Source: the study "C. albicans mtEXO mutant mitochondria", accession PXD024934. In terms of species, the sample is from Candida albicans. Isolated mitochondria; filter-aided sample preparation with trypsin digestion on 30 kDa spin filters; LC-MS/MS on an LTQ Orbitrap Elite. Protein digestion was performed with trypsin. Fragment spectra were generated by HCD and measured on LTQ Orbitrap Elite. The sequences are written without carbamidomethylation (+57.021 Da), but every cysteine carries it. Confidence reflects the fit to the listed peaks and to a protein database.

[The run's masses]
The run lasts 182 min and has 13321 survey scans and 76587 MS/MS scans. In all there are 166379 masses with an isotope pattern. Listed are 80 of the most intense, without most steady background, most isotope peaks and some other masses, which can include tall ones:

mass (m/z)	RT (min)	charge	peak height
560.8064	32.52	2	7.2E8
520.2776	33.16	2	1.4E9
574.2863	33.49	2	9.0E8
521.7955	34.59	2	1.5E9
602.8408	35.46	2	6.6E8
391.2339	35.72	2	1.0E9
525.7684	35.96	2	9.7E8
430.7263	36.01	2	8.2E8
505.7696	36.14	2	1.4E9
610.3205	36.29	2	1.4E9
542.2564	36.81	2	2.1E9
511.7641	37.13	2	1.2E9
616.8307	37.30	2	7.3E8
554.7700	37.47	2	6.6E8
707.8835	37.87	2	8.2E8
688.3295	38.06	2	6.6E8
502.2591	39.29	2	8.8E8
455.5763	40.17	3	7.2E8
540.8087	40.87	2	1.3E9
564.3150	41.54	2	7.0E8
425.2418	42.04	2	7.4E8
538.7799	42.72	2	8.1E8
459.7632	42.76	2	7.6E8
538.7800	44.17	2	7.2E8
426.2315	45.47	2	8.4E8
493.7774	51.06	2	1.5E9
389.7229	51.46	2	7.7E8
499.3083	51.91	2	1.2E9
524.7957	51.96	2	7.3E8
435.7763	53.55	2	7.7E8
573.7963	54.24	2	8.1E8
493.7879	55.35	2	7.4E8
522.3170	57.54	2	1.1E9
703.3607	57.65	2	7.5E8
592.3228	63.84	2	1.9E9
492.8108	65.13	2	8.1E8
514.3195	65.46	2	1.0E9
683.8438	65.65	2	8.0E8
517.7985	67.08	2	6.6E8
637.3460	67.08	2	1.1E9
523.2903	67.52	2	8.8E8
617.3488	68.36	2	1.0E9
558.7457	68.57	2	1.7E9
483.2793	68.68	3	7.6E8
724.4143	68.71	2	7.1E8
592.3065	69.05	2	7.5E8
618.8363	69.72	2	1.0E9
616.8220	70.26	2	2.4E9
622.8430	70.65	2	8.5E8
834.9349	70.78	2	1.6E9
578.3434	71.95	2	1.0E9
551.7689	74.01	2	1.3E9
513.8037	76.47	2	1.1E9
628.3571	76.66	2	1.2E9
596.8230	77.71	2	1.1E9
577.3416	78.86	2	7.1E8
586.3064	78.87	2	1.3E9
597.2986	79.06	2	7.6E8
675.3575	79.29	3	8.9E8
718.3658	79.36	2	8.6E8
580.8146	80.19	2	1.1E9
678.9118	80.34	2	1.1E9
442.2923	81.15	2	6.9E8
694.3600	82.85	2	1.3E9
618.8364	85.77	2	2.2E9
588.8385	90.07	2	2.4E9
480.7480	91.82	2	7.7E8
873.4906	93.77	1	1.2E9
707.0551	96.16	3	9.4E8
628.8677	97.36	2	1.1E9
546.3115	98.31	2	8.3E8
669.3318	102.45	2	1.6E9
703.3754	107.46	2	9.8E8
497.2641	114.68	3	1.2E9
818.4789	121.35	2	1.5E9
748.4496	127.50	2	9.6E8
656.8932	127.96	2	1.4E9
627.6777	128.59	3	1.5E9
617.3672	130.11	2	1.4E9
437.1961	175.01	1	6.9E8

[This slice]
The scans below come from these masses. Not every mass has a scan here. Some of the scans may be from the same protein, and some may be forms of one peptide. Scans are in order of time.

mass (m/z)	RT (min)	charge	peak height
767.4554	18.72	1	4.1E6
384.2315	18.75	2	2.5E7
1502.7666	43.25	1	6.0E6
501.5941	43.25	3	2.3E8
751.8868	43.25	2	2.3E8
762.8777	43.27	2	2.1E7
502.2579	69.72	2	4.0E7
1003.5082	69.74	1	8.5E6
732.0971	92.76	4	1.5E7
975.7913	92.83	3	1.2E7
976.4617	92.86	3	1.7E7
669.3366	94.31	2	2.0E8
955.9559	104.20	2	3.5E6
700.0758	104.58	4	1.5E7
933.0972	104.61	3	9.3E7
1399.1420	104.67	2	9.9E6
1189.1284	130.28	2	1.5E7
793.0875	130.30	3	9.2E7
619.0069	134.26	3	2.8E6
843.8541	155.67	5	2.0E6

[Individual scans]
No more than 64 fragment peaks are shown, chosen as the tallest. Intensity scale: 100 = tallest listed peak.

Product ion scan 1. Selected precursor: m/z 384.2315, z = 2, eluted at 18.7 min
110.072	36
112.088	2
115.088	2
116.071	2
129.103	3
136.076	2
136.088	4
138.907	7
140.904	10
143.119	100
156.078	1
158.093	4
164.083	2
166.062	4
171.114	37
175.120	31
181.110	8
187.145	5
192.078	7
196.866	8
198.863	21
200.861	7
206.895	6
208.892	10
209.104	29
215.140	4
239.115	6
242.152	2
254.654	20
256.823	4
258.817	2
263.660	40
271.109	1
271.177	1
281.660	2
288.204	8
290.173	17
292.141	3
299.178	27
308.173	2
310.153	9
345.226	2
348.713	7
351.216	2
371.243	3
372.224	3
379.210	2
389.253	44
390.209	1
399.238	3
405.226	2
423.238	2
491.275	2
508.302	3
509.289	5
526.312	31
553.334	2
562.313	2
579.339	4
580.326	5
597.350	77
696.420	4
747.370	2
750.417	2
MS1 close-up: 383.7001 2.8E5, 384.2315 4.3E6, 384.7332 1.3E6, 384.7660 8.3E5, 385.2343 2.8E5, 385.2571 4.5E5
Proposed peptides:
* AVAHTIR 99%
Ions assigned:
110.072	36 = imm(H)
112.088	2 = imm(R-NH3)
115.088	2 = unassigned
116.071	2 = unassigned
129.103	3 = unassigned
136.076	2 = unassigned
136.088	4 = unassigned
138.907	7 = unassigned
140.904	10 = unassigned
143.119	100 = a2+
156.078	1 = unassigned
158.093	4 = y1-NH3+
164.083	2 = unassigned
166.062	4 = unassigned
171.114	37 = b2+
175.120	31 = y1+
181.110	8 = int AH-CO
187.145	5 = int TI-CO
192.078	7 = unassigned
196.866	8 = unassigned
198.863	21 = unassigned
200.861	7 = unassigned
206.895	6 = unassigned
208.892	10 = unassigned
209.104	29 = int AH
215.140	4 = int TI
239.115	6 = int HT
242.152	2 = b3+
254.654	20 = y4-H2O++
256.823	4 = unassigned
258.817	2 = unassigned
263.660	40 = y4++
271.109	1 = unassigned
271.177	1 = y2-NH3+
281.660	2 = unassigned
288.204	8 = y2+
290.173	17 = y5-H2O++
292.141	3 = int AHT-H2O
299.178	27 = y5++
308.173	2 = int VAH
310.153	9 = int AHT
345.226	2 = unassigned
348.713	7 = y6++
351.216	2 = a4+
371.243	3 = y3-H2O+
372.224	3 = y3-NH3+
379.210	2 = b4+
389.253	44 = y3+
390.209	1 = unassigned
399.238	3 = unassigned
405.226	2 = unassigned
423.238	2 = int AHTI
491.275	2 = unassigned
508.302	3 = y4-H2O+
509.289	5 = y4-NH3+
526.312	31 = y4+
553.334	2 = unassigned
562.313	2 = unassigned
579.339	4 = y5-H2O+
580.326	5 = y5-NH3+
597.350	77 = y5+
696.420	4 = y6+
747.370	2 = unassigned
750.417	2 = unassigned

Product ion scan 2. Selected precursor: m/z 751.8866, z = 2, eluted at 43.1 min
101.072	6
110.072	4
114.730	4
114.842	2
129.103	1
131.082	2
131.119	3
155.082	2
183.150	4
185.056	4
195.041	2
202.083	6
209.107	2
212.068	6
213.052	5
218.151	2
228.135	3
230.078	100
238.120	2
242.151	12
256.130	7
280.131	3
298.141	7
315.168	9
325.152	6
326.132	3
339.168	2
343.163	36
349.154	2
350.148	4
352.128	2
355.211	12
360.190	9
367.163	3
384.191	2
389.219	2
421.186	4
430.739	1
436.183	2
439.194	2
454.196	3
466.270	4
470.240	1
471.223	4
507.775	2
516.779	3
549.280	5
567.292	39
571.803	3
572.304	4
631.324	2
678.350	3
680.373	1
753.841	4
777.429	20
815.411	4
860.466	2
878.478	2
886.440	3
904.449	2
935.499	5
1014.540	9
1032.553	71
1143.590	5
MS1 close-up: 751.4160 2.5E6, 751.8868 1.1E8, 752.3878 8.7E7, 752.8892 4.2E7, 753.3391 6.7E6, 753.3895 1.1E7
Proposed peptides:
* DNLQPGTPIPDHAK 99%
Ions assigned:
101.072	6 = imm(Q)
110.072	4 = imm(H)
114.730	4 = unassigned
114.842	2 = unassigned
129.103	1 = y1-H2O+
131.082	2 = unassigned
131.119	3 = unassigned
155.082	2 = int PG
183.150	4 = unassigned
185.056	4 = unassigned
195.041	2 = unassigned
202.083	6 = a2+
209.107	2 = int HA
212.068	6 = b2-H2O+
213.052	5 = b2-NH3+
218.151	2 = y2+
228.135	3 = int NL
230.078	100 = b2+
238.120	2 = int PGT-H2O
242.151	12 = int LQ
256.130	7 = int PGT
280.131	3 = unassigned
298.141	7 = unassigned
315.168	9 = a3+
325.152	6 = b3-H2O+
326.132	3 = b3-NH3+
339.168	2 = unassigned
343.163	36 = b3+
349.154	2 = unassigned
350.148	4 = int PDH
352.128	2 = unassigned
355.211	12 = y3+
360.190	9 = unassigned
367.163	3 = unassigned
384.191	2 = int QPGT
389.219	2 = y7++
421.186	4 = int PDHA
430.739	1 = y8-H2O++
436.183	2 = unassigned
439.194	2 = unassigned
454.196	3 = b4-NH3+
466.270	4 = int PGTPI
470.240	1 = y4+
471.223	4 = b4+
507.775	2 = y10-H2O++
516.779	3 = y10++
549.280	5 = y5-H2O+
567.292	39 = y5+
571.803	3 = y11-H2O++
572.304	4 = y11-H2O++ 13C
631.324	2 = int PIPDHA
678.350	3 = unassigned
680.373	1 = y6+
753.841	4 = unassigned
777.429	20 = y7+
815.411	4 = unassigned
860.466	2 = y8-H2O+
878.478	2 = y8+
886.440	3 = unassigned
904.449	2 = unassigned
935.499	5 = y9+
1014.540	9 = y10-H2O+
1032.553	71 = y10+
1143.590	5 = y11-NH3+

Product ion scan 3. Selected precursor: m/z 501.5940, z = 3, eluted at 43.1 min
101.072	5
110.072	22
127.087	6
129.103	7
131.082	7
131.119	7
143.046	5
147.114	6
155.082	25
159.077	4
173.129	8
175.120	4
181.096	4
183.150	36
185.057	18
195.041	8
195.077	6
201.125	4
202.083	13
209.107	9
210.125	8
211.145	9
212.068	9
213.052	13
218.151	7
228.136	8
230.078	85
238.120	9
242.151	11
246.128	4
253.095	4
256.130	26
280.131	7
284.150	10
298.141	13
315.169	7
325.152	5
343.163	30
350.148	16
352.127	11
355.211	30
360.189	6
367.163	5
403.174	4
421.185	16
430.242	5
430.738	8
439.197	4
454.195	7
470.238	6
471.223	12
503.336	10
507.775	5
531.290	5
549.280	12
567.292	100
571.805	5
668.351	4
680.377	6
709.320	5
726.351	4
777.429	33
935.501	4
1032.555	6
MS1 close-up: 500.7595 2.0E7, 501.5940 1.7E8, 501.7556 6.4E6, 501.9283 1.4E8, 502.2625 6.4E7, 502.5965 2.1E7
Same neutral mass as scan 2, at another charge and at about the same time. Recurring here: scan 2's y2+, y3+, y4+, y5+, y6+, y7+, y9+ and y10+.
Proposed peptides:
* DNLQPGTPIPDHAK 99%
Ions assigned:
101.072	5 = imm(Q)
110.072	22 = imm(H)
127.087	6 = int PG-CO
129.103	7 = y1-H2O+
131.082	7 = int GT-CO
131.119	7 = unassigned
143.046	5 = unassigned
147.114	6 = y1+
155.082	25 = int PG
159.077	4 = int GT
173.129	8 = unassigned
175.120	4 = unassigned
181.096	4 = unassigned
183.150	36 = int PI-CO
185.057	18 = unassigned
195.041	8 = unassigned
195.077	6 = unassigned
201.125	4 = y2-NH3+
202.083	13 = a2+
209.107	9 = unassigned
210.125	8 = unassigned
211.145	9 = int PI
212.068	9 = b2-H2O+
213.052	13 = b2-NH3+
218.151	7 = y2+
228.136	8 = int NL
230.078	85 = b2+
238.120	9 = int PGT-H2O
242.151	11 = int LQ
246.128	4 = unassigned
253.095	4 = int DH
256.130	26 = int PGT
280.131	7 = unassigned
284.150	10 = y5++
298.141	13 = unassigned
315.169	7 = a3+
325.152	5 = b3-H2O+
343.163	30 = b3+
350.148	16 = int PDH
352.127	11 = unassigned
355.211	30 = y3+
360.189	6 = unassigned
367.163	5 = unassigned
403.174	4 = unassigned
421.185	16 = int PDHA
430.242	5 = unassigned
430.738	8 = y8-H2O++
439.197	4 = unassigned
454.195	7 = b4-NH3+
470.238	6 = y4+
471.223	12 = b4+
503.336	10 = unassigned
507.775	5 = y10-H2O++
531.290	5 = unassigned
549.280	12 = y5-H2O+
567.292	100 = y5+
571.805	5 = y11-H2O++
668.351	4 = unassigned
680.377	6 = y6+
709.320	5 = b7-NH3+
726.351	4 = b7+
777.429	33 = y7+
935.501	4 = y9+
1032.555	6 = y10+

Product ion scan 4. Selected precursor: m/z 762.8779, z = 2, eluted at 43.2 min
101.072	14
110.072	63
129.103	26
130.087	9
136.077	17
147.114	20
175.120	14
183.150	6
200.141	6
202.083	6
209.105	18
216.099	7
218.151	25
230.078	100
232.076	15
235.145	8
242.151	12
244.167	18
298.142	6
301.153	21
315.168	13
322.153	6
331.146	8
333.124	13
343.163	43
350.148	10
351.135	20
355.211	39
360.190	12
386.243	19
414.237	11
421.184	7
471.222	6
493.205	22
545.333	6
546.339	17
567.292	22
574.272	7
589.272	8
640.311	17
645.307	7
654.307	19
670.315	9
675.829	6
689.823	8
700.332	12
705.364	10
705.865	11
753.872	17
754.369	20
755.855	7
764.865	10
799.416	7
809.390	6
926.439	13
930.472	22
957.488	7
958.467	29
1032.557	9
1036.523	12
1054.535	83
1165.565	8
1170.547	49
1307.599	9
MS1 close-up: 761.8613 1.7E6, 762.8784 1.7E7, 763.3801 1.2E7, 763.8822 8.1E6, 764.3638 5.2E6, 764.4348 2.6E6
Relative to scan 3, the neutral mass is about 21.98 Da heavier. Shared peaks include scan 3's b2+, b3+, b4+, y1+, y2+ and y3+. Moved by the same mass: scan 3's y5+ to 589.272, y7+ to 799.416, y9+ to 957.488, y10+ to 1054.535.
Proposed peptides:
* DNLQPGTPIPDHAK with a sodium ion in place of a proton (+21.982 Da); the site is not settled 90%
Ions assigned:
101.072	14 = imm(Q)
110.072	63 = imm(H)
129.103	26 = y1-H2O+
130.087	9 = y1-NH3+
136.077	17 = unassigned
147.114	20 = y1+
175.120	14 = unassigned
183.150	6 = unassigned
200.141	6 = y2-H2O+
202.083	6 = a2+
209.105	18 = int HA
216.099	7 = unassigned
218.151	25 = y2+
230.078	100 = b2+
232.076	15 = unassigned
235.145	8 = unassigned
242.151	12 = int LQ
244.167	18 = unassigned
298.142	6 = unassigned
301.153	21 = unassigned
315.168	13 = a3+
322.153	6 = unassigned
331.146	8 = unassigned
333.124	13 = unassigned
343.163	43 = b3+
350.148	10 = unassigned
351.135	20 = unassigned
355.211	39 = y3+
360.190	12 = unassigned
386.243	19 = unassigned
414.237	11 = unassigned
421.184	7 = unassigned
471.222	6 = b4+
493.205	22 = unassigned
545.333	6 = unassigned
546.339	17 = unassigned
567.292	22 = unassigned
574.272	7 = unassigned
589.272	8 = y5+
640.311	17 = unassigned
645.307	7 = b12-H2O++
654.307	19 = b12++
670.315	9 = unassigned
675.829	6 = unassigned
689.823	8 = b13++
700.332	12 = unassigned
705.364	10 = y13++
705.865	11 = y13++ 13C
753.872	17 = p-H2O++
754.369	20 = p-NH3++
755.855	7 = unassigned
764.865	10 = unassigned
799.416	7 = y7+
809.390	6 = unassigned
926.439	13 = unassigned
930.472	22 = unassigned
957.488	7 = y9+
958.467	29 = unassigned
1032.557	9 = unassigned
1036.523	12 = y10-H2O+
1054.535	83 = y10+
1165.565	8 = y11-NH3+
1170.547	49 = b11+
1307.599	9 = b12+

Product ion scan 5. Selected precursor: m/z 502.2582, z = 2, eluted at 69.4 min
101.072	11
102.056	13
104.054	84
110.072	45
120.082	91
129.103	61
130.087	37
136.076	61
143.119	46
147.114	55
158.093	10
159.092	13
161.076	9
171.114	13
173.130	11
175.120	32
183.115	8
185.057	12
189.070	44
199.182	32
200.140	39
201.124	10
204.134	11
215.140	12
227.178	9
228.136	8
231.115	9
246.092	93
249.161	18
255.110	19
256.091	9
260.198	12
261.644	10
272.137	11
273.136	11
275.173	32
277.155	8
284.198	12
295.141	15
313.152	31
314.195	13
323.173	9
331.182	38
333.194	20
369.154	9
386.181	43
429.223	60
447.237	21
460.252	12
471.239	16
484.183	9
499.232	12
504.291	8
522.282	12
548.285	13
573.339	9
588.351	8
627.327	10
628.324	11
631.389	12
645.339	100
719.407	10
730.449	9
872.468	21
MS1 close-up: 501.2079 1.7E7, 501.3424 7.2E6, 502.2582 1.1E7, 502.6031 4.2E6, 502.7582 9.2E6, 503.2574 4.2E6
Proposed peptides:
* MGGIPTNWK 99%
Ions assigned:
101.072	11 = unassigned
102.056	13 = unassigned
104.054	84 = imm(M)
110.072	45 = unassigned
120.082	91 = unassigned
129.103	61 = y1-H2O+
130.087	37 = y1-NH3+
136.076	61 = unassigned
143.119	46 = unassigned
147.114	55 = y1+
158.093	10 = unassigned
159.092	13 = imm(W)
161.076	9 = a2+
171.114	13 = unassigned
173.130	11 = unassigned
175.120	32 = unassigned
183.115	8 = unassigned
185.057	12 = unassigned
189.070	44 = b2+
199.182	32 = unassigned
200.140	39 = unassigned
201.124	10 = unassigned
204.134	11 = unassigned
215.140	12 = unassigned
227.178	9 = unassigned
228.136	8 = int GGI
231.115	9 = unassigned
246.092	93 = b3+
249.161	18 = unassigned
255.110	19 = unassigned
256.091	9 = unassigned
260.198	12 = unassigned
261.644	10 = unassigned
272.137	11 = unassigned
273.136	11 = unassigned
275.173	32 = unassigned
277.155	8 = unassigned
284.198	12 = unassigned
295.141	15 = int PTN-H2O
313.152	31 = int PTN
314.195	13 = unassigned
323.173	9 = y5++
331.182	38 = unassigned
333.194	20 = y2+
369.154	9 = unassigned
386.181	43 = unassigned
429.223	60 = y3-H2O+
447.237	21 = y3+
460.252	12 = unassigned
471.239	16 = unassigned
484.183	9 = unassigned
499.232	12 = int PTNW
504.291	8 = unassigned
522.282	12 = unassigned
548.285	13 = y4+
573.339	9 = unassigned
588.351	8 = unassigned
627.327	10 = y5-H2O+
628.324	11 = unassigned
631.389	12 = unassigned
645.339	100 = y5+
719.407	10 = unassigned
730.449	9 = unassigned
872.468	21 = y8+

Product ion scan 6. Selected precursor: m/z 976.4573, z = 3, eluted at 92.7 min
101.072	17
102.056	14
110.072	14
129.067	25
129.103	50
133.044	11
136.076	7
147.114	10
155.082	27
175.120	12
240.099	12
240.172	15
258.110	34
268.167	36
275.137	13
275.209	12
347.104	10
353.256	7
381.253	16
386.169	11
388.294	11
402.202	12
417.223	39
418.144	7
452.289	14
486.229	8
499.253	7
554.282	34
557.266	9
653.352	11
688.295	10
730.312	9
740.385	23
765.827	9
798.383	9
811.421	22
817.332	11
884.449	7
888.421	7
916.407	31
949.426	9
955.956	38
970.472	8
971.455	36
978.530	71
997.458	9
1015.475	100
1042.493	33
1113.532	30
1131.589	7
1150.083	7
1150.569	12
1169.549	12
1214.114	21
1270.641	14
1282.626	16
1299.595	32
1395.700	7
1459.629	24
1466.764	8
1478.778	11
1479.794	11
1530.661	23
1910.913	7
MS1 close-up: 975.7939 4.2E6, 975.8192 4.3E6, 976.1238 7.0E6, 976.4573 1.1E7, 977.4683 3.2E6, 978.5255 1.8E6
Proposed peptides:
* KSADGNDEVVPGLLACGEAACASVHGANR selected as M+2 90%
Ions assigned:
101.072	17 = int GA-CO
102.056	14 = imm(E)
110.072	14 = imm(H)
129.067	25 = int GA
129.103	50 = unassigned
133.044	11 = imm(C(cam))
136.076	7 = unassigned
147.114	10 = unassigned
155.082	27 = int PG
175.120	12 = y1+
240.099	12 = int GEA-H2O
240.172	15 = unassigned
258.110	34 = int GEA
268.167	36 = int PGL
275.137	13 = unassigned
275.209	12 = unassigned
347.104	10 = int CGE
353.256	7 = unassigned
381.253	16 = int PGLL
386.169	11 = unassigned
388.294	11 = unassigned
402.202	12 = b4+
417.223	39 = y4+
418.144	7 = int ACGE
452.289	14 = int PGLLA
486.229	8 = y9++
499.253	7 = unassigned
554.282	34 = y5+
557.266	9 = y11++
653.352	11 = y6+
688.295	10 = b7+
730.312	9 = y14++
740.385	23 = y7+
765.827	9 = y15++
798.383	9 = unassigned
811.421	22 = y8+
817.332	11 = b8+
884.449	7 = unassigned
888.421	7 = unassigned
916.407	31 = b9+
949.426	9 = unassigned
955.956	38 = y19++
970.472	8 = unassigned
971.455	36 = y9+
978.530	71 = unassigned
997.458	9 = b10-H2O+
1015.475	100 = b10+
1042.493	33 = y10+
1113.532	30 = y11+
1131.589	7 = unassigned
1150.083	7 = unassigned
1150.569	12 = unassigned
1169.549	12 = b12+
1214.114	21 = unassigned
1270.641	14 = unassigned
1282.626	16 = b13+
1299.595	32 = y13+
1395.700	7 = unassigned
1459.629	24 = y14+
1466.764	8 = b15+
1478.778	11 = unassigned
1479.794	11 = unassigned
1530.661	23 = y15+
1910.913	7 = y19+

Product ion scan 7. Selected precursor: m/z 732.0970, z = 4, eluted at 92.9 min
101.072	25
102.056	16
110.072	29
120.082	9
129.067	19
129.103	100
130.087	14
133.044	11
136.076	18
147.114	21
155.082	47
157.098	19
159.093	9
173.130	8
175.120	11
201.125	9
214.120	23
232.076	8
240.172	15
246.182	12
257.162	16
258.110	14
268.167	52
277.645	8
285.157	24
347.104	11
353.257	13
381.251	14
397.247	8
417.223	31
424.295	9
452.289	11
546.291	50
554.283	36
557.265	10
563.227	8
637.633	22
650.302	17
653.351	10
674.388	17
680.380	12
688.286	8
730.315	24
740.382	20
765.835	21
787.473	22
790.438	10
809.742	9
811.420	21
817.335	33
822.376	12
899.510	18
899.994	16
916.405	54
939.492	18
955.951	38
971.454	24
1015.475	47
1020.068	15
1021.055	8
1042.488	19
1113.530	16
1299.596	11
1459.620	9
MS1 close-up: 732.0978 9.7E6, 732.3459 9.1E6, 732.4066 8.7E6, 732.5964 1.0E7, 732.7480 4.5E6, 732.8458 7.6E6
Proposed peptides:
* KSADGNDEVVPGLLACGEAACASVHGANR 99%
Ions assigned:
101.072	25 = int GA-CO
102.056	16 = imm(E)
110.072	29 = imm(H)
120.082	9 = unassigned
129.067	19 = int GA
129.103	100 = unassigned
130.087	14 = unassigned
133.044	11 = imm(C(cam))
136.076	18 = unassigned
147.114	21 = unassigned
155.082	47 = int PG
157.098	19 = unassigned
159.093	9 = unassigned
173.130	8 = unassigned
175.120	11 = y1+
201.125	9 = unassigned
214.120	23 = unassigned
232.076	8 = int AC
240.172	15 = unassigned
246.182	12 = unassigned
257.162	16 = unassigned
258.110	14 = int GEA
268.167	52 = int PGL
277.645	8 = y5++
285.157	24 = unassigned
347.104	11 = int CGE
353.257	13 = unassigned
381.251	14 = int PGLL
397.247	8 = unassigned
417.223	31 = y4+
424.295	9 = unassigned
452.289	11 = int PGLLA
546.291	50 = unassigned
554.283	36 = y5+
557.265	10 = y11++
563.227	8 = unassigned
637.633	22 = y19+++
650.302	17 = y13++
653.351	10 = y6+
674.388	17 = unassigned
680.380	12 = unassigned
688.286	8 = b7+
730.315	24 = y14++
740.382	20 = y7+
765.835	21 = y15++
787.473	22 = unassigned
790.438	10 = unassigned
809.742	9 = unassigned
811.420	21 = y8+
817.335	33 = b8+
822.376	12 = y16++
899.510	18 = unassigned
899.994	16 = unassigned
916.405	54 = b9+
939.492	18 = unassigned
955.951	38 = y19++
971.454	24 = y9+
1015.475	47 = b10+
1020.068	15 = unassigned
1021.055	8 = unassigned
1042.488	19 = y10+
1113.530	16 = y11+
1299.596	11 = y13+
1459.620	9 = y14+
Probably co-isolated: GVGAIGSHIDSLTTVLKPNSTK (3+, m/z 732.41): y1+ at 147.114, b2+ at 157.098, b3+ at 214.120, b4+ at 285.157, y5+ at 546.291, y6+ at 674.388, y7+ at 787.473

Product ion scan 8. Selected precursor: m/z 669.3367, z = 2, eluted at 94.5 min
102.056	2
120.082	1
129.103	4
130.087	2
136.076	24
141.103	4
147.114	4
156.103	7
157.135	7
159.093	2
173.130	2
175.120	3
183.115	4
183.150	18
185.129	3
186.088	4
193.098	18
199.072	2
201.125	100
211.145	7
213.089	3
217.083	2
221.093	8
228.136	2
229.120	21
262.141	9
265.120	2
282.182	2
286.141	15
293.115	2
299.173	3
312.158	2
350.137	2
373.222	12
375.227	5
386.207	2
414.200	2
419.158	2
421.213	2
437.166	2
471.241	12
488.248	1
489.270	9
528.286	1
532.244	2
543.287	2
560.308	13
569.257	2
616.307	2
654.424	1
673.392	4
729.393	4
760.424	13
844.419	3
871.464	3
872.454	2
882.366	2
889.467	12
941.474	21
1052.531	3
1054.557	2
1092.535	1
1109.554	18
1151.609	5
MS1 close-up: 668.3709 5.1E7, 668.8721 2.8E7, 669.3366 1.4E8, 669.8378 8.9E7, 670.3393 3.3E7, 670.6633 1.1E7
Proposed peptides:
* DIGYESIANLDK 99%
Ions assigned:
102.056	2 = imm(E)
120.082	1 = unassigned
129.103	4 = y1-H2O+
130.087	2 = y1-NH3+
136.076	24 = imm(Y)
141.103	4 = unassigned
147.114	4 = y1+
156.103	7 = unassigned
157.135	7 = unassigned
159.093	2 = unassigned
173.130	2 = unassigned
175.120	3 = unassigned
183.115	4 = unassigned
183.150	18 = unassigned
185.129	3 = unassigned
186.088	4 = int AN
193.098	18 = int GY-CO
199.072	2 = int ES-H2O
201.125	100 = a2+
211.145	7 = unassigned
213.089	3 = unassigned
217.083	2 = int ES
221.093	8 = int GY
228.136	2 = int NL
229.120	21 = b2+
262.141	9 = y2+
265.120	2 = int YE-CO
282.182	2 = unassigned
286.141	15 = b3+
293.115	2 = int YE
299.173	3 = int IAN
312.158	2 = unassigned
350.137	2 = int GYE
373.222	12 = unassigned
375.227	5 = y3+
386.207	2 = int SIAN
414.200	2 = int ANLD
419.158	2 = unassigned
421.213	2 = unassigned
437.166	2 = int GYES
471.241	12 = unassigned
488.248	1 = unassigned
489.270	9 = y4+
528.286	1 = unassigned
532.244	2 = unassigned
543.287	2 = unassigned
560.308	13 = y5+
569.257	2 = unassigned
616.307	2 = unassigned
654.424	1 = unassigned
673.392	4 = y6+
729.393	4 = unassigned
760.424	13 = y7+
844.419	3 = unassigned
871.464	3 = y8-H2O+
872.454	2 = unassigned
882.366	2 = unassigned
889.467	12 = y8+
941.474	21 = unassigned
1052.531	3 = y9+
1054.557	2 = unassigned
1092.535	1 = y10-NH3+
1109.554	18 = y10+
1151.609	5 = unassigned
Probably co-isolated: AIPLPDLQDPTR (2+, m/z 668.37): y1+ at 175.120, b2+ at 185.129, b3+ at 282.182, y3+ at 373.222, y4+ at 488.248, y5+ at 616.307, y6+ at 729.393, y7+ at 844.419, y8+ at 941.474, y9+ at 1054.557, y10+ at 1151.609

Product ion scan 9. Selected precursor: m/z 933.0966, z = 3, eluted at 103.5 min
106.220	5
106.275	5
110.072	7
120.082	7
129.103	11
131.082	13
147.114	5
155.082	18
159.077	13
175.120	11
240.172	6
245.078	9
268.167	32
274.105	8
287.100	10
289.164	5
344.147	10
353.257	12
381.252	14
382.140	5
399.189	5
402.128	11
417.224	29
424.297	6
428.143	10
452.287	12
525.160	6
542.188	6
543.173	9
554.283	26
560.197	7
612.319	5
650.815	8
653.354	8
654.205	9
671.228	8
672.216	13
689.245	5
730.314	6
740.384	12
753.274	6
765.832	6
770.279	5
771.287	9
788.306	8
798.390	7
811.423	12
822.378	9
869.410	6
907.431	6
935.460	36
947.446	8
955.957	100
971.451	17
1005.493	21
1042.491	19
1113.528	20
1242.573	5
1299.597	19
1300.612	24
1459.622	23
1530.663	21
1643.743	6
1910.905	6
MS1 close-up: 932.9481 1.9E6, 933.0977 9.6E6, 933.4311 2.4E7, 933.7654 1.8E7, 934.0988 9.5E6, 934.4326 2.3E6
Relative to scan 7, this peptide measures about 128.09 Da lighter. The peaks in common include scan 7's y10+, y11+, y13+, y14+, y14++, y15++, y16++ and y19++. Moved by the same mass: that scan's b7+ to 560.197 (b6+ here), b8+ to 689.245 (b7+ here), b9+ to 788.306 (b8+ here).
Proposed peptides:
* SADGNDEVVPGLLACGEAACASVHGANR 99%
Ions assigned:
106.220	5 = unassigned
106.275	5 = unassigned
110.072	7 = imm(H)
120.082	7 = unassigned
129.103	11 = unassigned
131.082	13 = a2+
147.114	5 = unassigned
155.082	18 = int PG
159.077	13 = b2+
175.120	11 = y1+
240.172	6 = unassigned
245.078	9 = int DE
268.167	32 = int PGL
274.105	8 = b3+
287.100	10 = int DGN
289.164	5 = y2+
344.147	10 = int DEV
353.257	12 = unassigned
381.252	14 = int PGLL
382.140	5 = unassigned
399.189	5 = unassigned
402.128	11 = int DGND
417.224	29 = y4+
424.297	6 = unassigned
428.143	10 = b5-NH3+
452.287	12 = int PGLLA
525.160	6 = unassigned
542.188	6 = b6-H2O+
543.173	9 = b6-NH3+
554.283	26 = y5+
560.197	7 = b6+
612.319	5 = int PGLLAC
650.815	8 = unassigned
653.354	8 = y6+
654.205	9 = unassigned
671.228	8 = b7-H2O+
672.216	13 = b7-NH3+
689.245	5 = b7+
730.314	6 = y14++
740.384	12 = y7+
753.274	6 = unassigned
765.832	6 = y15++
770.279	5 = unassigned
771.287	9 = b8-NH3+
788.306	8 = b8+
798.390	7 = unassigned
811.423	12 = y8+
822.378	9 = y16++
869.410	6 = unassigned
907.431	6 = y18++
935.460	36 = unassigned
947.446	8 = y19-NH3++
955.957	100 = y19++
971.451	17 = y9+
1005.493	21 = y20++
1042.491	19 = y10+
1113.528	20 = y11+
1242.573	5 = y12+
1299.597	19 = y13+
1300.612	24 = unassigned
1459.622	23 = y14+
1530.663	21 = y15+
1643.743	6 = y16+
1910.905	6 = y19+

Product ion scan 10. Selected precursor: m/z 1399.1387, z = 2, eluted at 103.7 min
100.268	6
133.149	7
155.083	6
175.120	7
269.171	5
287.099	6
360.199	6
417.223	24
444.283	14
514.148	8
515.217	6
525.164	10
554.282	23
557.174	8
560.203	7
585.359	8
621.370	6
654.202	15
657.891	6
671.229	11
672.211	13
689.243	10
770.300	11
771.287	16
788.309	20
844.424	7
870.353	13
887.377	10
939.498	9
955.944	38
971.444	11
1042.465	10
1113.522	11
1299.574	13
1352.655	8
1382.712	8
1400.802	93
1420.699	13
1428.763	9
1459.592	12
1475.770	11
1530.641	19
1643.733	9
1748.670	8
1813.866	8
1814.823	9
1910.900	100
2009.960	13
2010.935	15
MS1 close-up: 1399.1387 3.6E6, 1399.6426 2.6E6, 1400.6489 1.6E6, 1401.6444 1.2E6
Same neutral mass as scan 9, in a different charge state and at about the same time. The peaks in common include scan 9's y9+, y11+, y13+, y14+, y15+, y16+, y19+ and y19++.
Proposed peptides:
* SADGNDEVVPGLLACGEAACASVHGANR 99%
Ions assigned:
100.268	6 = unassigned
133.149	7 = unassigned
155.083	6 = int PG
175.120	7 = y1+
269.171	5 = unassigned
287.099	6 = int DGN
360.199	6 = y3+
417.223	24 = y4+
444.283	14 = unassigned
514.148	8 = unassigned
515.217	6 = unassigned
525.164	10 = unassigned
554.282	23 = y5+
557.174	8 = unassigned
560.203	7 = b6+
585.359	8 = unassigned
621.370	6 = unassigned
654.202	15 = unassigned
657.891	6 = unassigned
671.229	11 = b7-H2O+
672.211	13 = b7-NH3+
689.243	10 = b7+
770.300	11 = b8-H2O+
771.287	16 = b8-NH3+
788.309	20 = b8+
844.424	7 = unassigned
870.353	13 = b9-NH3+
887.377	10 = b9+
939.498	9 = unassigned
955.944	38 = y19++
971.444	11 = y9+
1042.465	10 = y10+
1113.522	11 = y11+
1299.574	13 = y13+
1352.655	8 = unassigned
1382.712	8 = unassigned
1400.802	93 = unassigned
1420.699	13 = unassigned
1428.763	9 = unassigned
1459.592	12 = y14+
1475.770	11 = unassigned
1530.641	19 = y15+
1643.733	9 = y16+
1748.670	8 = unassigned
1813.866	8 = y18+
1814.823	9 = unassigned
1910.900	100 = y19+
2009.960	13 = y20+
2010.935	15 = unassigned

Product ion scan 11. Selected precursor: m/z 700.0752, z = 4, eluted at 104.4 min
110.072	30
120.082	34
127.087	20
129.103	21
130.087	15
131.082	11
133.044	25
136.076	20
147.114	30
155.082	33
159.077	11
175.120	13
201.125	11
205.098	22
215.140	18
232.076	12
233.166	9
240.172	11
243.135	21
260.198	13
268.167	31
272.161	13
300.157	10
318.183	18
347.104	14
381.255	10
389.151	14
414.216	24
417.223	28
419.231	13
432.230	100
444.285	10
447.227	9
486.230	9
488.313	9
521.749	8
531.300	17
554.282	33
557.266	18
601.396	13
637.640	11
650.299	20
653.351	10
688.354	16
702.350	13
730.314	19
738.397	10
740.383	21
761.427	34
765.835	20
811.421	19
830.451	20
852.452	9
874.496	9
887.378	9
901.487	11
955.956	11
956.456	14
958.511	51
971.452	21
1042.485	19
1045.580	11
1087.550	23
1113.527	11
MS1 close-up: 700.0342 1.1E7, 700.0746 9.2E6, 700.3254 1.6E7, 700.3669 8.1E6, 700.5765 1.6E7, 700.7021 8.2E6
Same neutral mass as scan 9, in a different charge state. Recurring here: scan 9's y7+, y8+, y9+, y10+, y11+, y14++, y15++ and y19++.
Proposed peptides:
* SADGNDEVVPGLLACGEAACASVHGANR 99%
Ions assigned:
110.072	30 = imm(H)
120.082	34 = unassigned
127.087	20 = unassigned
129.103	21 = unassigned
130.087	15 = unassigned
131.082	11 = a2+
133.044	25 = imm(C(cam))
136.076	20 = unassigned
147.114	30 = unassigned
155.082	33 = unassigned
159.077	11 = b2+
175.120	13 = y1+
201.125	11 = unassigned
205.098	22 = unassigned
215.140	18 = unassigned
232.076	12 = unassigned
233.166	9 = unassigned
240.172	11 = unassigned
243.135	21 = unassigned
260.198	13 = unassigned
268.167	31 = int PGL
272.161	13 = unassigned
300.157	10 = unassigned
318.183	18 = unassigned
347.104	14 = int CGE
381.255	10 = int PGLL
389.151	14 = unassigned
414.216	24 = unassigned
417.223	28 = y4+
419.231	13 = unassigned
432.230	100 = unassigned
444.285	10 = unassigned
447.227	9 = unassigned
486.230	9 = y9++
488.313	9 = unassigned
521.749	8 = y10++
531.300	17 = unassigned
554.282	33 = y5+
557.266	18 = y11++
601.396	13 = unassigned
637.640	11 = y19+++
650.299	20 = y13++
653.351	10 = y6+
688.354	16 = unassigned
702.350	13 = unassigned
730.314	19 = y14++
738.397	10 = unassigned
740.383	21 = y7+
761.427	34 = unassigned
765.835	20 = y15++
811.421	19 = y8+
830.451	20 = unassigned
852.452	9 = unassigned
874.496	9 = unassigned
887.378	9 = b9+
901.487	11 = unassigned
955.956	11 = y19++
956.456	14 = y19++ 13C
958.511	51 = unassigned
971.452	21 = y9+
1042.485	19 = y10+
1045.580	11 = unassigned
1087.550	23 = unassigned
1113.527	11 = y11+

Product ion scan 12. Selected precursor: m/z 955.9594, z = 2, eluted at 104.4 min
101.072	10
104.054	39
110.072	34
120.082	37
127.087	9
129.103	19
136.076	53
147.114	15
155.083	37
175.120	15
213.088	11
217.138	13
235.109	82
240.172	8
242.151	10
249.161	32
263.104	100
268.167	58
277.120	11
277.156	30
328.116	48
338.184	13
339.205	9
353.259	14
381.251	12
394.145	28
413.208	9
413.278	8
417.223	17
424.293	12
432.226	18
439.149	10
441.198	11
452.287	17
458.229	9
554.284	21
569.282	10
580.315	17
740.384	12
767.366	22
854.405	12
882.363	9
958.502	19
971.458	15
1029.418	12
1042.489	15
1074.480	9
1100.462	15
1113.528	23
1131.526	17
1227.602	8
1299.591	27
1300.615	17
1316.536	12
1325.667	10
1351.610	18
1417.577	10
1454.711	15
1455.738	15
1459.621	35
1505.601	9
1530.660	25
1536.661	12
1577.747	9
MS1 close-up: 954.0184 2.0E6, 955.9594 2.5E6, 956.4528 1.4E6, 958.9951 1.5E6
Against scan 10, the neutral mass is about 886.36 Da lighter. Shared peaks include scan 10's y1+, y4+, y5+, y9+, y11+, y13+, y14+ and y15+.
Proposed peptides:
* PGLLACGEAACASVHGANR 99%
Ions assigned:
101.072	10 = unassigned
104.054	39 = unassigned
110.072	34 = imm(H)
120.082	37 = unassigned
127.087	9 = a2+
129.103	19 = unassigned
136.076	53 = unassigned
147.114	15 = unassigned
155.083	37 = b2+
175.120	15 = y1+
213.088	11 = unassigned
217.138	13 = unassigned
235.109	82 = unassigned
240.172	8 = a3+
242.151	10 = unassigned
249.161	32 = unassigned
263.104	100 = unassigned
268.167	58 = b3+
277.120	11 = unassigned
277.156	30 = unassigned
328.116	48 = unassigned
338.184	13 = unassigned
339.205	9 = unassigned
353.259	14 = a4+
381.251	12 = b4+
394.145	28 = unassigned
413.208	9 = unassigned
413.278	8 = unassigned
417.223	17 = y4+
424.293	12 = a5+
432.226	18 = unassigned
439.149	10 = unassigned
441.198	11 = unassigned
452.287	17 = b5+
458.229	9 = unassigned
554.284	21 = y5+
569.282	10 = unassigned
580.315	17 = unassigned
740.384	12 = y7+
767.366	22 = unassigned
854.405	12 = unassigned
882.363	9 = unassigned
958.502	19 = unassigned
971.458	15 = y9+
1029.418	12 = unassigned
1042.489	15 = y10+
1074.480	9 = unassigned
1100.462	15 = unassigned
1113.528	23 = y11+
1131.526	17 = unassigned
1227.602	8 = unassigned
1299.591	27 = y13+
1300.615	17 = unassigned
1316.536	12 = unassigned
1325.667	10 = unassigned
1351.610	18 = unassigned
1417.577	10 = unassigned
1454.711	15 = unassigned
1455.738	15 = unassigned
1459.621	35 = y14+
1505.601	9 = unassigned
1530.660	25 = y15+
1536.661	12 = unassigned
1577.747	9 = unassigned

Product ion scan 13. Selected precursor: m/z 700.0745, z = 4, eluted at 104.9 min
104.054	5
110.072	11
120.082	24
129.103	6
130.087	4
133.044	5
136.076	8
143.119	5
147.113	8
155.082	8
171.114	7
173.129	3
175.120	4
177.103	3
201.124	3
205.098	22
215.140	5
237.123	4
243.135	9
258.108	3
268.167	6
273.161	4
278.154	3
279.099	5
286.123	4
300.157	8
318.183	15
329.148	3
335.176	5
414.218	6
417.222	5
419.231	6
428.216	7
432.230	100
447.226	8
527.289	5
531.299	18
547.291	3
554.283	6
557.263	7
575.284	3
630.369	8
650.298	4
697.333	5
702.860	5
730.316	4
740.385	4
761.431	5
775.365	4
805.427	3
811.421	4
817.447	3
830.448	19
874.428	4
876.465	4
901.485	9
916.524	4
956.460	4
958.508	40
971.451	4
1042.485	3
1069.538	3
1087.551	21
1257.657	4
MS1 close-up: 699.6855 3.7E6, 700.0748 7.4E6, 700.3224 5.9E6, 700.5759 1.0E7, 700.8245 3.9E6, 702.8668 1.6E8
Same neutral mass as scan 9, at another charge. Shared peaks include that scan's y1+, y4+, y5+, y7+, y8+, y9+, y10+ and y14++.
Proposed peptides:
* SADGNDEVVPGLLACGEAACASVHGANR 90%
Ions assigned:
104.054	5 = unassigned
110.072	11 = imm(H)
120.082	24 = unassigned
129.103	6 = unassigned
130.087	4 = unassigned
133.044	5 = imm(C(cam))
136.076	8 = unassigned
143.119	5 = unassigned
147.113	8 = unassigned
155.082	8 = unassigned
171.114	7 = unassigned
173.129	3 = unassigned
175.120	4 = y1+
177.103	3 = unassigned
201.124	3 = unassigned
205.098	22 = unassigned
215.140	5 = unassigned
237.123	4 = unassigned
243.135	9 = unassigned
258.108	3 = unassigned
268.167	6 = unassigned
273.161	4 = unassigned
278.154	3 = unassigned
279.099	5 = unassigned
286.123	4 = unassigned
300.157	8 = unassigned
318.183	15 = unassigned
329.148	3 = unassigned
335.176	5 = unassigned
414.218	6 = unassigned
417.222	5 = y4+
419.231	6 = unassigned
428.216	7 = unassigned
432.230	100 = unassigned
447.226	8 = unassigned
527.289	5 = unassigned
531.299	18 = unassigned
547.291	3 = unassigned
554.283	6 = y5+
557.263	7 = y11++
575.284	3 = unassigned
630.369	8 = unassigned
650.298	4 = y13++
697.333	5 = unassigned
702.860	5 = unassigned
730.316	4 = y14++
740.385	4 = y7+
761.431	5 = unassigned
775.365	4 = unassigned
805.427	3 = unassigned
811.421	4 = y8+
817.447	3 = unassigned
830.448	19 = unassigned
874.428	4 = unassigned
876.465	4 = unassigned
901.485	9 = unassigned
916.524	4 = unassigned
956.460	4 = unassigned
958.508	40 = unassigned
971.451	4 = y9+
1042.485	3 = y10+
1069.538	3 = unassigned
1087.551	21 = unassigned
1257.657	4 = unassigned

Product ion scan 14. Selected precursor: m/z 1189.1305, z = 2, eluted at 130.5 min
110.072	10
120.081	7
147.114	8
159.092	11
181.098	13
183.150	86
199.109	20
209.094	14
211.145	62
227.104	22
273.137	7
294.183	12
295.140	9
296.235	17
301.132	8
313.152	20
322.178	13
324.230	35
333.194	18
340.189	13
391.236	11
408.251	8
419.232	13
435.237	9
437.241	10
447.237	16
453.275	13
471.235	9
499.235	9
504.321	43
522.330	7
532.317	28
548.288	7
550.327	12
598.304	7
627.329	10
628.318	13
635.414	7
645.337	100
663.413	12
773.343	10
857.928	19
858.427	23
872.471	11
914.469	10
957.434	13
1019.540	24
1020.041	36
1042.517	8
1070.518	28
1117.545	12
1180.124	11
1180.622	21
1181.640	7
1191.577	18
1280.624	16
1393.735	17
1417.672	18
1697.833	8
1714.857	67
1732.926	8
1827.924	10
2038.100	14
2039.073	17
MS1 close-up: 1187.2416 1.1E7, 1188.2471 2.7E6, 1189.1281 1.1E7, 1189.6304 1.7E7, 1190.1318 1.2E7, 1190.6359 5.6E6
Against scan 5, this peptide measures about 1373.74 Da heavier. The peaks in common include that scan's y1+, y2+, y3+, y4+, y5+ and y8+.
Proposed peptides:
* EPIPILPTVHYNMGGIPTNWK 99%
Ions assigned:
110.072	10 = imm(H)
120.081	7 = unassigned
147.114	8 = y1+
159.092	11 = imm(W)
181.098	13 = unassigned
183.150	86 = int PI-CO
199.109	20 = a2+
209.094	14 = b2-H2O+
211.145	62 = int PI
227.104	22 = b2+
273.137	7 = int HY-CO
294.183	12 = unassigned
295.140	9 = int PTN-H2O
296.235	17 = unassigned
301.132	8 = int HY
313.152	20 = int PTN
322.178	13 = b3-H2O+
324.230	35 = int IPI
333.194	18 = y2+
340.189	13 = b3+
391.236	11 = unassigned
408.251	8 = unassigned
419.232	13 = b4-H2O+
435.237	9 = int PTVH
437.241	10 = b4+
447.237	16 = y3+
453.275	13 = unassigned
471.235	9 = unassigned
499.235	9 = int PTNW
504.321	43 = unassigned
522.330	7 = a5+
532.317	28 = b5-H2O+
548.288	7 = y4+
550.327	12 = b5+
598.304	7 = int PTVHY
627.329	10 = y5-H2O+
628.318	13 = y5-NH3+
635.414	7 = a6+
645.337	100 = y5+
663.413	12 = b6+
773.343	10 = unassigned
857.928	19 = y15++
858.427	23 = y15++ 13C
872.471	11 = y8+
914.469	10 = y16++
957.434	13 = unassigned
1019.540	24 = y18++
1020.041	36 = y18++ 13C
1042.517	8 = unassigned
1070.518	28 = unassigned
1117.545	12 = y10+
1180.124	11 = p-H2O++
1180.622	21 = p-NH3++
1181.640	7 = unassigned
1191.577	18 = unassigned
1280.624	16 = y11+
1393.735	17 = unassigned
1417.672	18 = y12+
1697.833	8 = y15-NH3+
1714.857	67 = y15+
1732.926	8 = b16+
1827.924	10 = y16+
2038.100	14 = y18+
2039.073	17 = unassigned

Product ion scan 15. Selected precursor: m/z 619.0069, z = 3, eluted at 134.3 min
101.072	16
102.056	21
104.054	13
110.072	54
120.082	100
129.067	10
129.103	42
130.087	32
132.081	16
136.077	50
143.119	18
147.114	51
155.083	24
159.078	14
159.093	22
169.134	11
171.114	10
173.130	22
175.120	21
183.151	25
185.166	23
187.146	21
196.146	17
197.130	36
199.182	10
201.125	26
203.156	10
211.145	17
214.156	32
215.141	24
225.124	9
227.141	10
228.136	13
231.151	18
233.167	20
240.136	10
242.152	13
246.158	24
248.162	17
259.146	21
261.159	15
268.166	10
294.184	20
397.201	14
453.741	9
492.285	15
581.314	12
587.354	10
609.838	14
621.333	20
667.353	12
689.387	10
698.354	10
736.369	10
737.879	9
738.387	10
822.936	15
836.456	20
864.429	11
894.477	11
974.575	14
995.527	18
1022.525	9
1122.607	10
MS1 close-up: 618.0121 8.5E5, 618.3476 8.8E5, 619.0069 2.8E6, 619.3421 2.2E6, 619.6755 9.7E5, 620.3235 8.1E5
Proposed peptides:
* LPGISETAHIFAGVDVTK 90%
Ions assigned:
101.072	16 = unassigned
102.056	21 = imm(E)
104.054	13 = unassigned
110.072	54 = imm(H)
120.082	100 = imm(F)
129.067	10 = unassigned
129.103	42 = y1-H2O+
130.087	32 = y1-NH3+
132.081	16 = unassigned
136.077	50 = unassigned
143.119	18 = unassigned
147.114	51 = y1+
155.083	24 = unassigned
159.078	14 = unassigned
159.093	22 = unassigned
169.134	11 = unassigned
171.114	10 = unassigned
173.130	22 = unassigned
175.120	21 = unassigned
183.151	25 = a2+
185.166	23 = unassigned
187.146	21 = unassigned
196.146	17 = unassigned
197.130	36 = unassigned
199.182	10 = unassigned
201.125	26 = unassigned
203.156	10 = unassigned
211.145	17 = b2+
214.156	32 = unassigned
215.141	24 = unassigned
225.124	9 = unassigned
227.141	10 = unassigned
228.136	13 = int AGV
231.151	18 = unassigned
233.167	20 = unassigned
240.136	10 = unassigned
242.152	13 = unassigned
246.158	24 = unassigned
248.162	17 = y2+
259.146	21 = unassigned
261.159	15 = unassigned
268.166	10 = b3+
294.184	20 = unassigned
397.201	14 = unassigned
453.741	9 = b9++
492.285	15 = unassigned
581.314	12 = y17+++
587.354	10 = unassigned
609.838	14 = unassigned
621.333	20 = y12-NH3++
667.353	12 = unassigned
689.387	10 = y7+
698.354	10 = unassigned
736.369	10 = unassigned
737.879	9 = y14++
738.387	10 = y14++ 13C
822.936	15 = y16++
836.456	20 = y8+
864.429	11 = unassigned
894.477	11 = unassigned
974.575	14 = unassigned
995.527	18 = unassigned
1022.525	9 = unassigned
1122.607	10 = unassigned

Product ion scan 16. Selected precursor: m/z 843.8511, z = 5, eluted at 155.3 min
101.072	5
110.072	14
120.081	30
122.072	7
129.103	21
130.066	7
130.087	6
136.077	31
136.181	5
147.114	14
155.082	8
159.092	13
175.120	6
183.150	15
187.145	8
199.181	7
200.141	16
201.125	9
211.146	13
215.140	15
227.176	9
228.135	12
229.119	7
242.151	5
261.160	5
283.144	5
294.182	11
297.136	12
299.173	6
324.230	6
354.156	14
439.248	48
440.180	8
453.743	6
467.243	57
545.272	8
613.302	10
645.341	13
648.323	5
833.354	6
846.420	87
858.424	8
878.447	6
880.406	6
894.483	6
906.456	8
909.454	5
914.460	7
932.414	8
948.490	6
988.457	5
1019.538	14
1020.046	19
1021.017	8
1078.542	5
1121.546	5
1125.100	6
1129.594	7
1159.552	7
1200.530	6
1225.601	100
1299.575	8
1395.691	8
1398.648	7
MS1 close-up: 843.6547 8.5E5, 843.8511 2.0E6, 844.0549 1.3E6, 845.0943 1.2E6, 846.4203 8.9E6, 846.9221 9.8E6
Proposed peptides:
* LPGISETAHIFAGVDVTKEPIPILPTVHYN(deam)MGGIPTNWK selected as M+1 55%
Ions assigned:
101.072	5 = unassigned
110.072	14 = imm(H)
120.081	30 = imm(F)
122.072	7 = unassigned
129.103	21 = y1-H2O+
130.066	7 = unassigned
130.087	6 = y1-NH3+
136.077	31 = imm(Y)
136.181	5 = unassigned
147.114	14 = y1+
155.082	8 = unassigned
159.092	13 = imm(W)
175.120	6 = unassigned
183.150	15 = a2+
187.145	8 = unassigned
199.181	7 = unassigned
200.141	16 = unassigned
201.125	9 = unassigned
211.146	13 = b2+
215.140	15 = unassigned
227.176	9 = unassigned
228.135	12 = int AGV
229.119	7 = unassigned
242.151	5 = unassigned
261.160	5 = unassigned
283.144	5 = unassigned
294.182	11 = unassigned
297.136	12 = unassigned
299.173	6 = unassigned
324.230	6 = int IPI
354.156	14 = unassigned
439.248	48 = unassigned
440.180	8 = unassigned
453.743	6 = b9++
467.243	57 = unassigned
545.272	8 = unassigned
613.302	10 = unassigned
645.341	13 = y5+
648.323	5 = unassigned
833.354	6 = unassigned
846.420	87 = unassigned
858.424	8 = y15++
878.447	6 = unassigned
880.406	6 = unassigned
894.483	6 = unassigned
906.456	8 = y16-NH3++
909.454	5 = unassigned
914.460	7 = unassigned
932.414	8 = unassigned
948.490	6 = unassigned
988.457	5 = unassigned
1019.538	14 = unassigned
1020.046	19 = y18++
1021.017	8 = unassigned
1078.542	5 = unassigned
1121.546	5 = unassigned
1125.100	6 = y20++
1129.594	7 = unassigned
1159.552	7 = unassigned
1200.530	6 = unassigned
1225.601	100 = unassigned
1299.575	8 = unassigned
1395.691	8 = unassigned
1398.648	7 = unassigned

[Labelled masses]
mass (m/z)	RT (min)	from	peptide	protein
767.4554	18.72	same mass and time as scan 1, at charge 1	AVAHTIR	SDH12
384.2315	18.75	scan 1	AVAHTIR	SDH12
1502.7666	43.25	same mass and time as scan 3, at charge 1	DNLQPGTPIPDHAK	SDH12
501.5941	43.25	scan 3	DNLQPGTPIPDHAK	SDH12
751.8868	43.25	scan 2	DNLQPGTPIPDHAK	SDH12
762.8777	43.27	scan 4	DNLQPGTPIPDHAK and a sodium ion in place of a proton (+21.982 Da), position not fixed by the fragments	SDH12
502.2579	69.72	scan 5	MGGIPTNWK	SDH12
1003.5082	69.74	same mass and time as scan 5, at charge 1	MGGIPTNWK	SDH12
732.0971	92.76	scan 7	KSADGNDEVVPGLLACGEAACASVHGANR	SDH12
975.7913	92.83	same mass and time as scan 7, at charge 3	KSADGNDEVVPGLLACGEAACASVHGANR	SDH12
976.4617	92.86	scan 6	KSADGNDEVVPGLLACGEAACASVHGANR selected as M+2	SDH12
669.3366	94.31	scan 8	DIGYESIANLDK	SDH12
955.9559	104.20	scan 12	PGLLACGEAACASVHGANR	SDH12
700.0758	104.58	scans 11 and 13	SADGNDEVVPGLLACGEAACASVHGANR	SDH12
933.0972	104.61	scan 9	SADGNDEVVPGLLACGEAACASVHGANR	SDH12
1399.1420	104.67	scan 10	SADGNDEVVPGLLACGEAACASVHGANR	SDH12
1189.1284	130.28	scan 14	EPIPILPTVHYNMGGIPTNWK	SDH12
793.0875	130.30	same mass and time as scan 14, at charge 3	EPIPILPTVHYNMGGIPTNWK	SDH12
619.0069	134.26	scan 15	LPGISETAHIFAGVDVTK	SDH12
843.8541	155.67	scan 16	LPGISETAHIFAGVDVTKEPIPILPTVHYN(deam)MGGIPTNWK selected as M+1 (uncertain)	SDH12, if the peptide is right

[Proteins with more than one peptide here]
- Scans 1, 2, 3, 4, 5, 6, 7, 8, 9, 10, 11, 12, 13, 14 and 15: 9 peptides of Succinate dehydrogenase [ubiquinone] flavoprotein subunit, mitochondrial (SDH12, Q5A1E8). These scans cover residues 373-411, 417-445 and 460-492 of its 641 residues. Scan 16 may belong here too.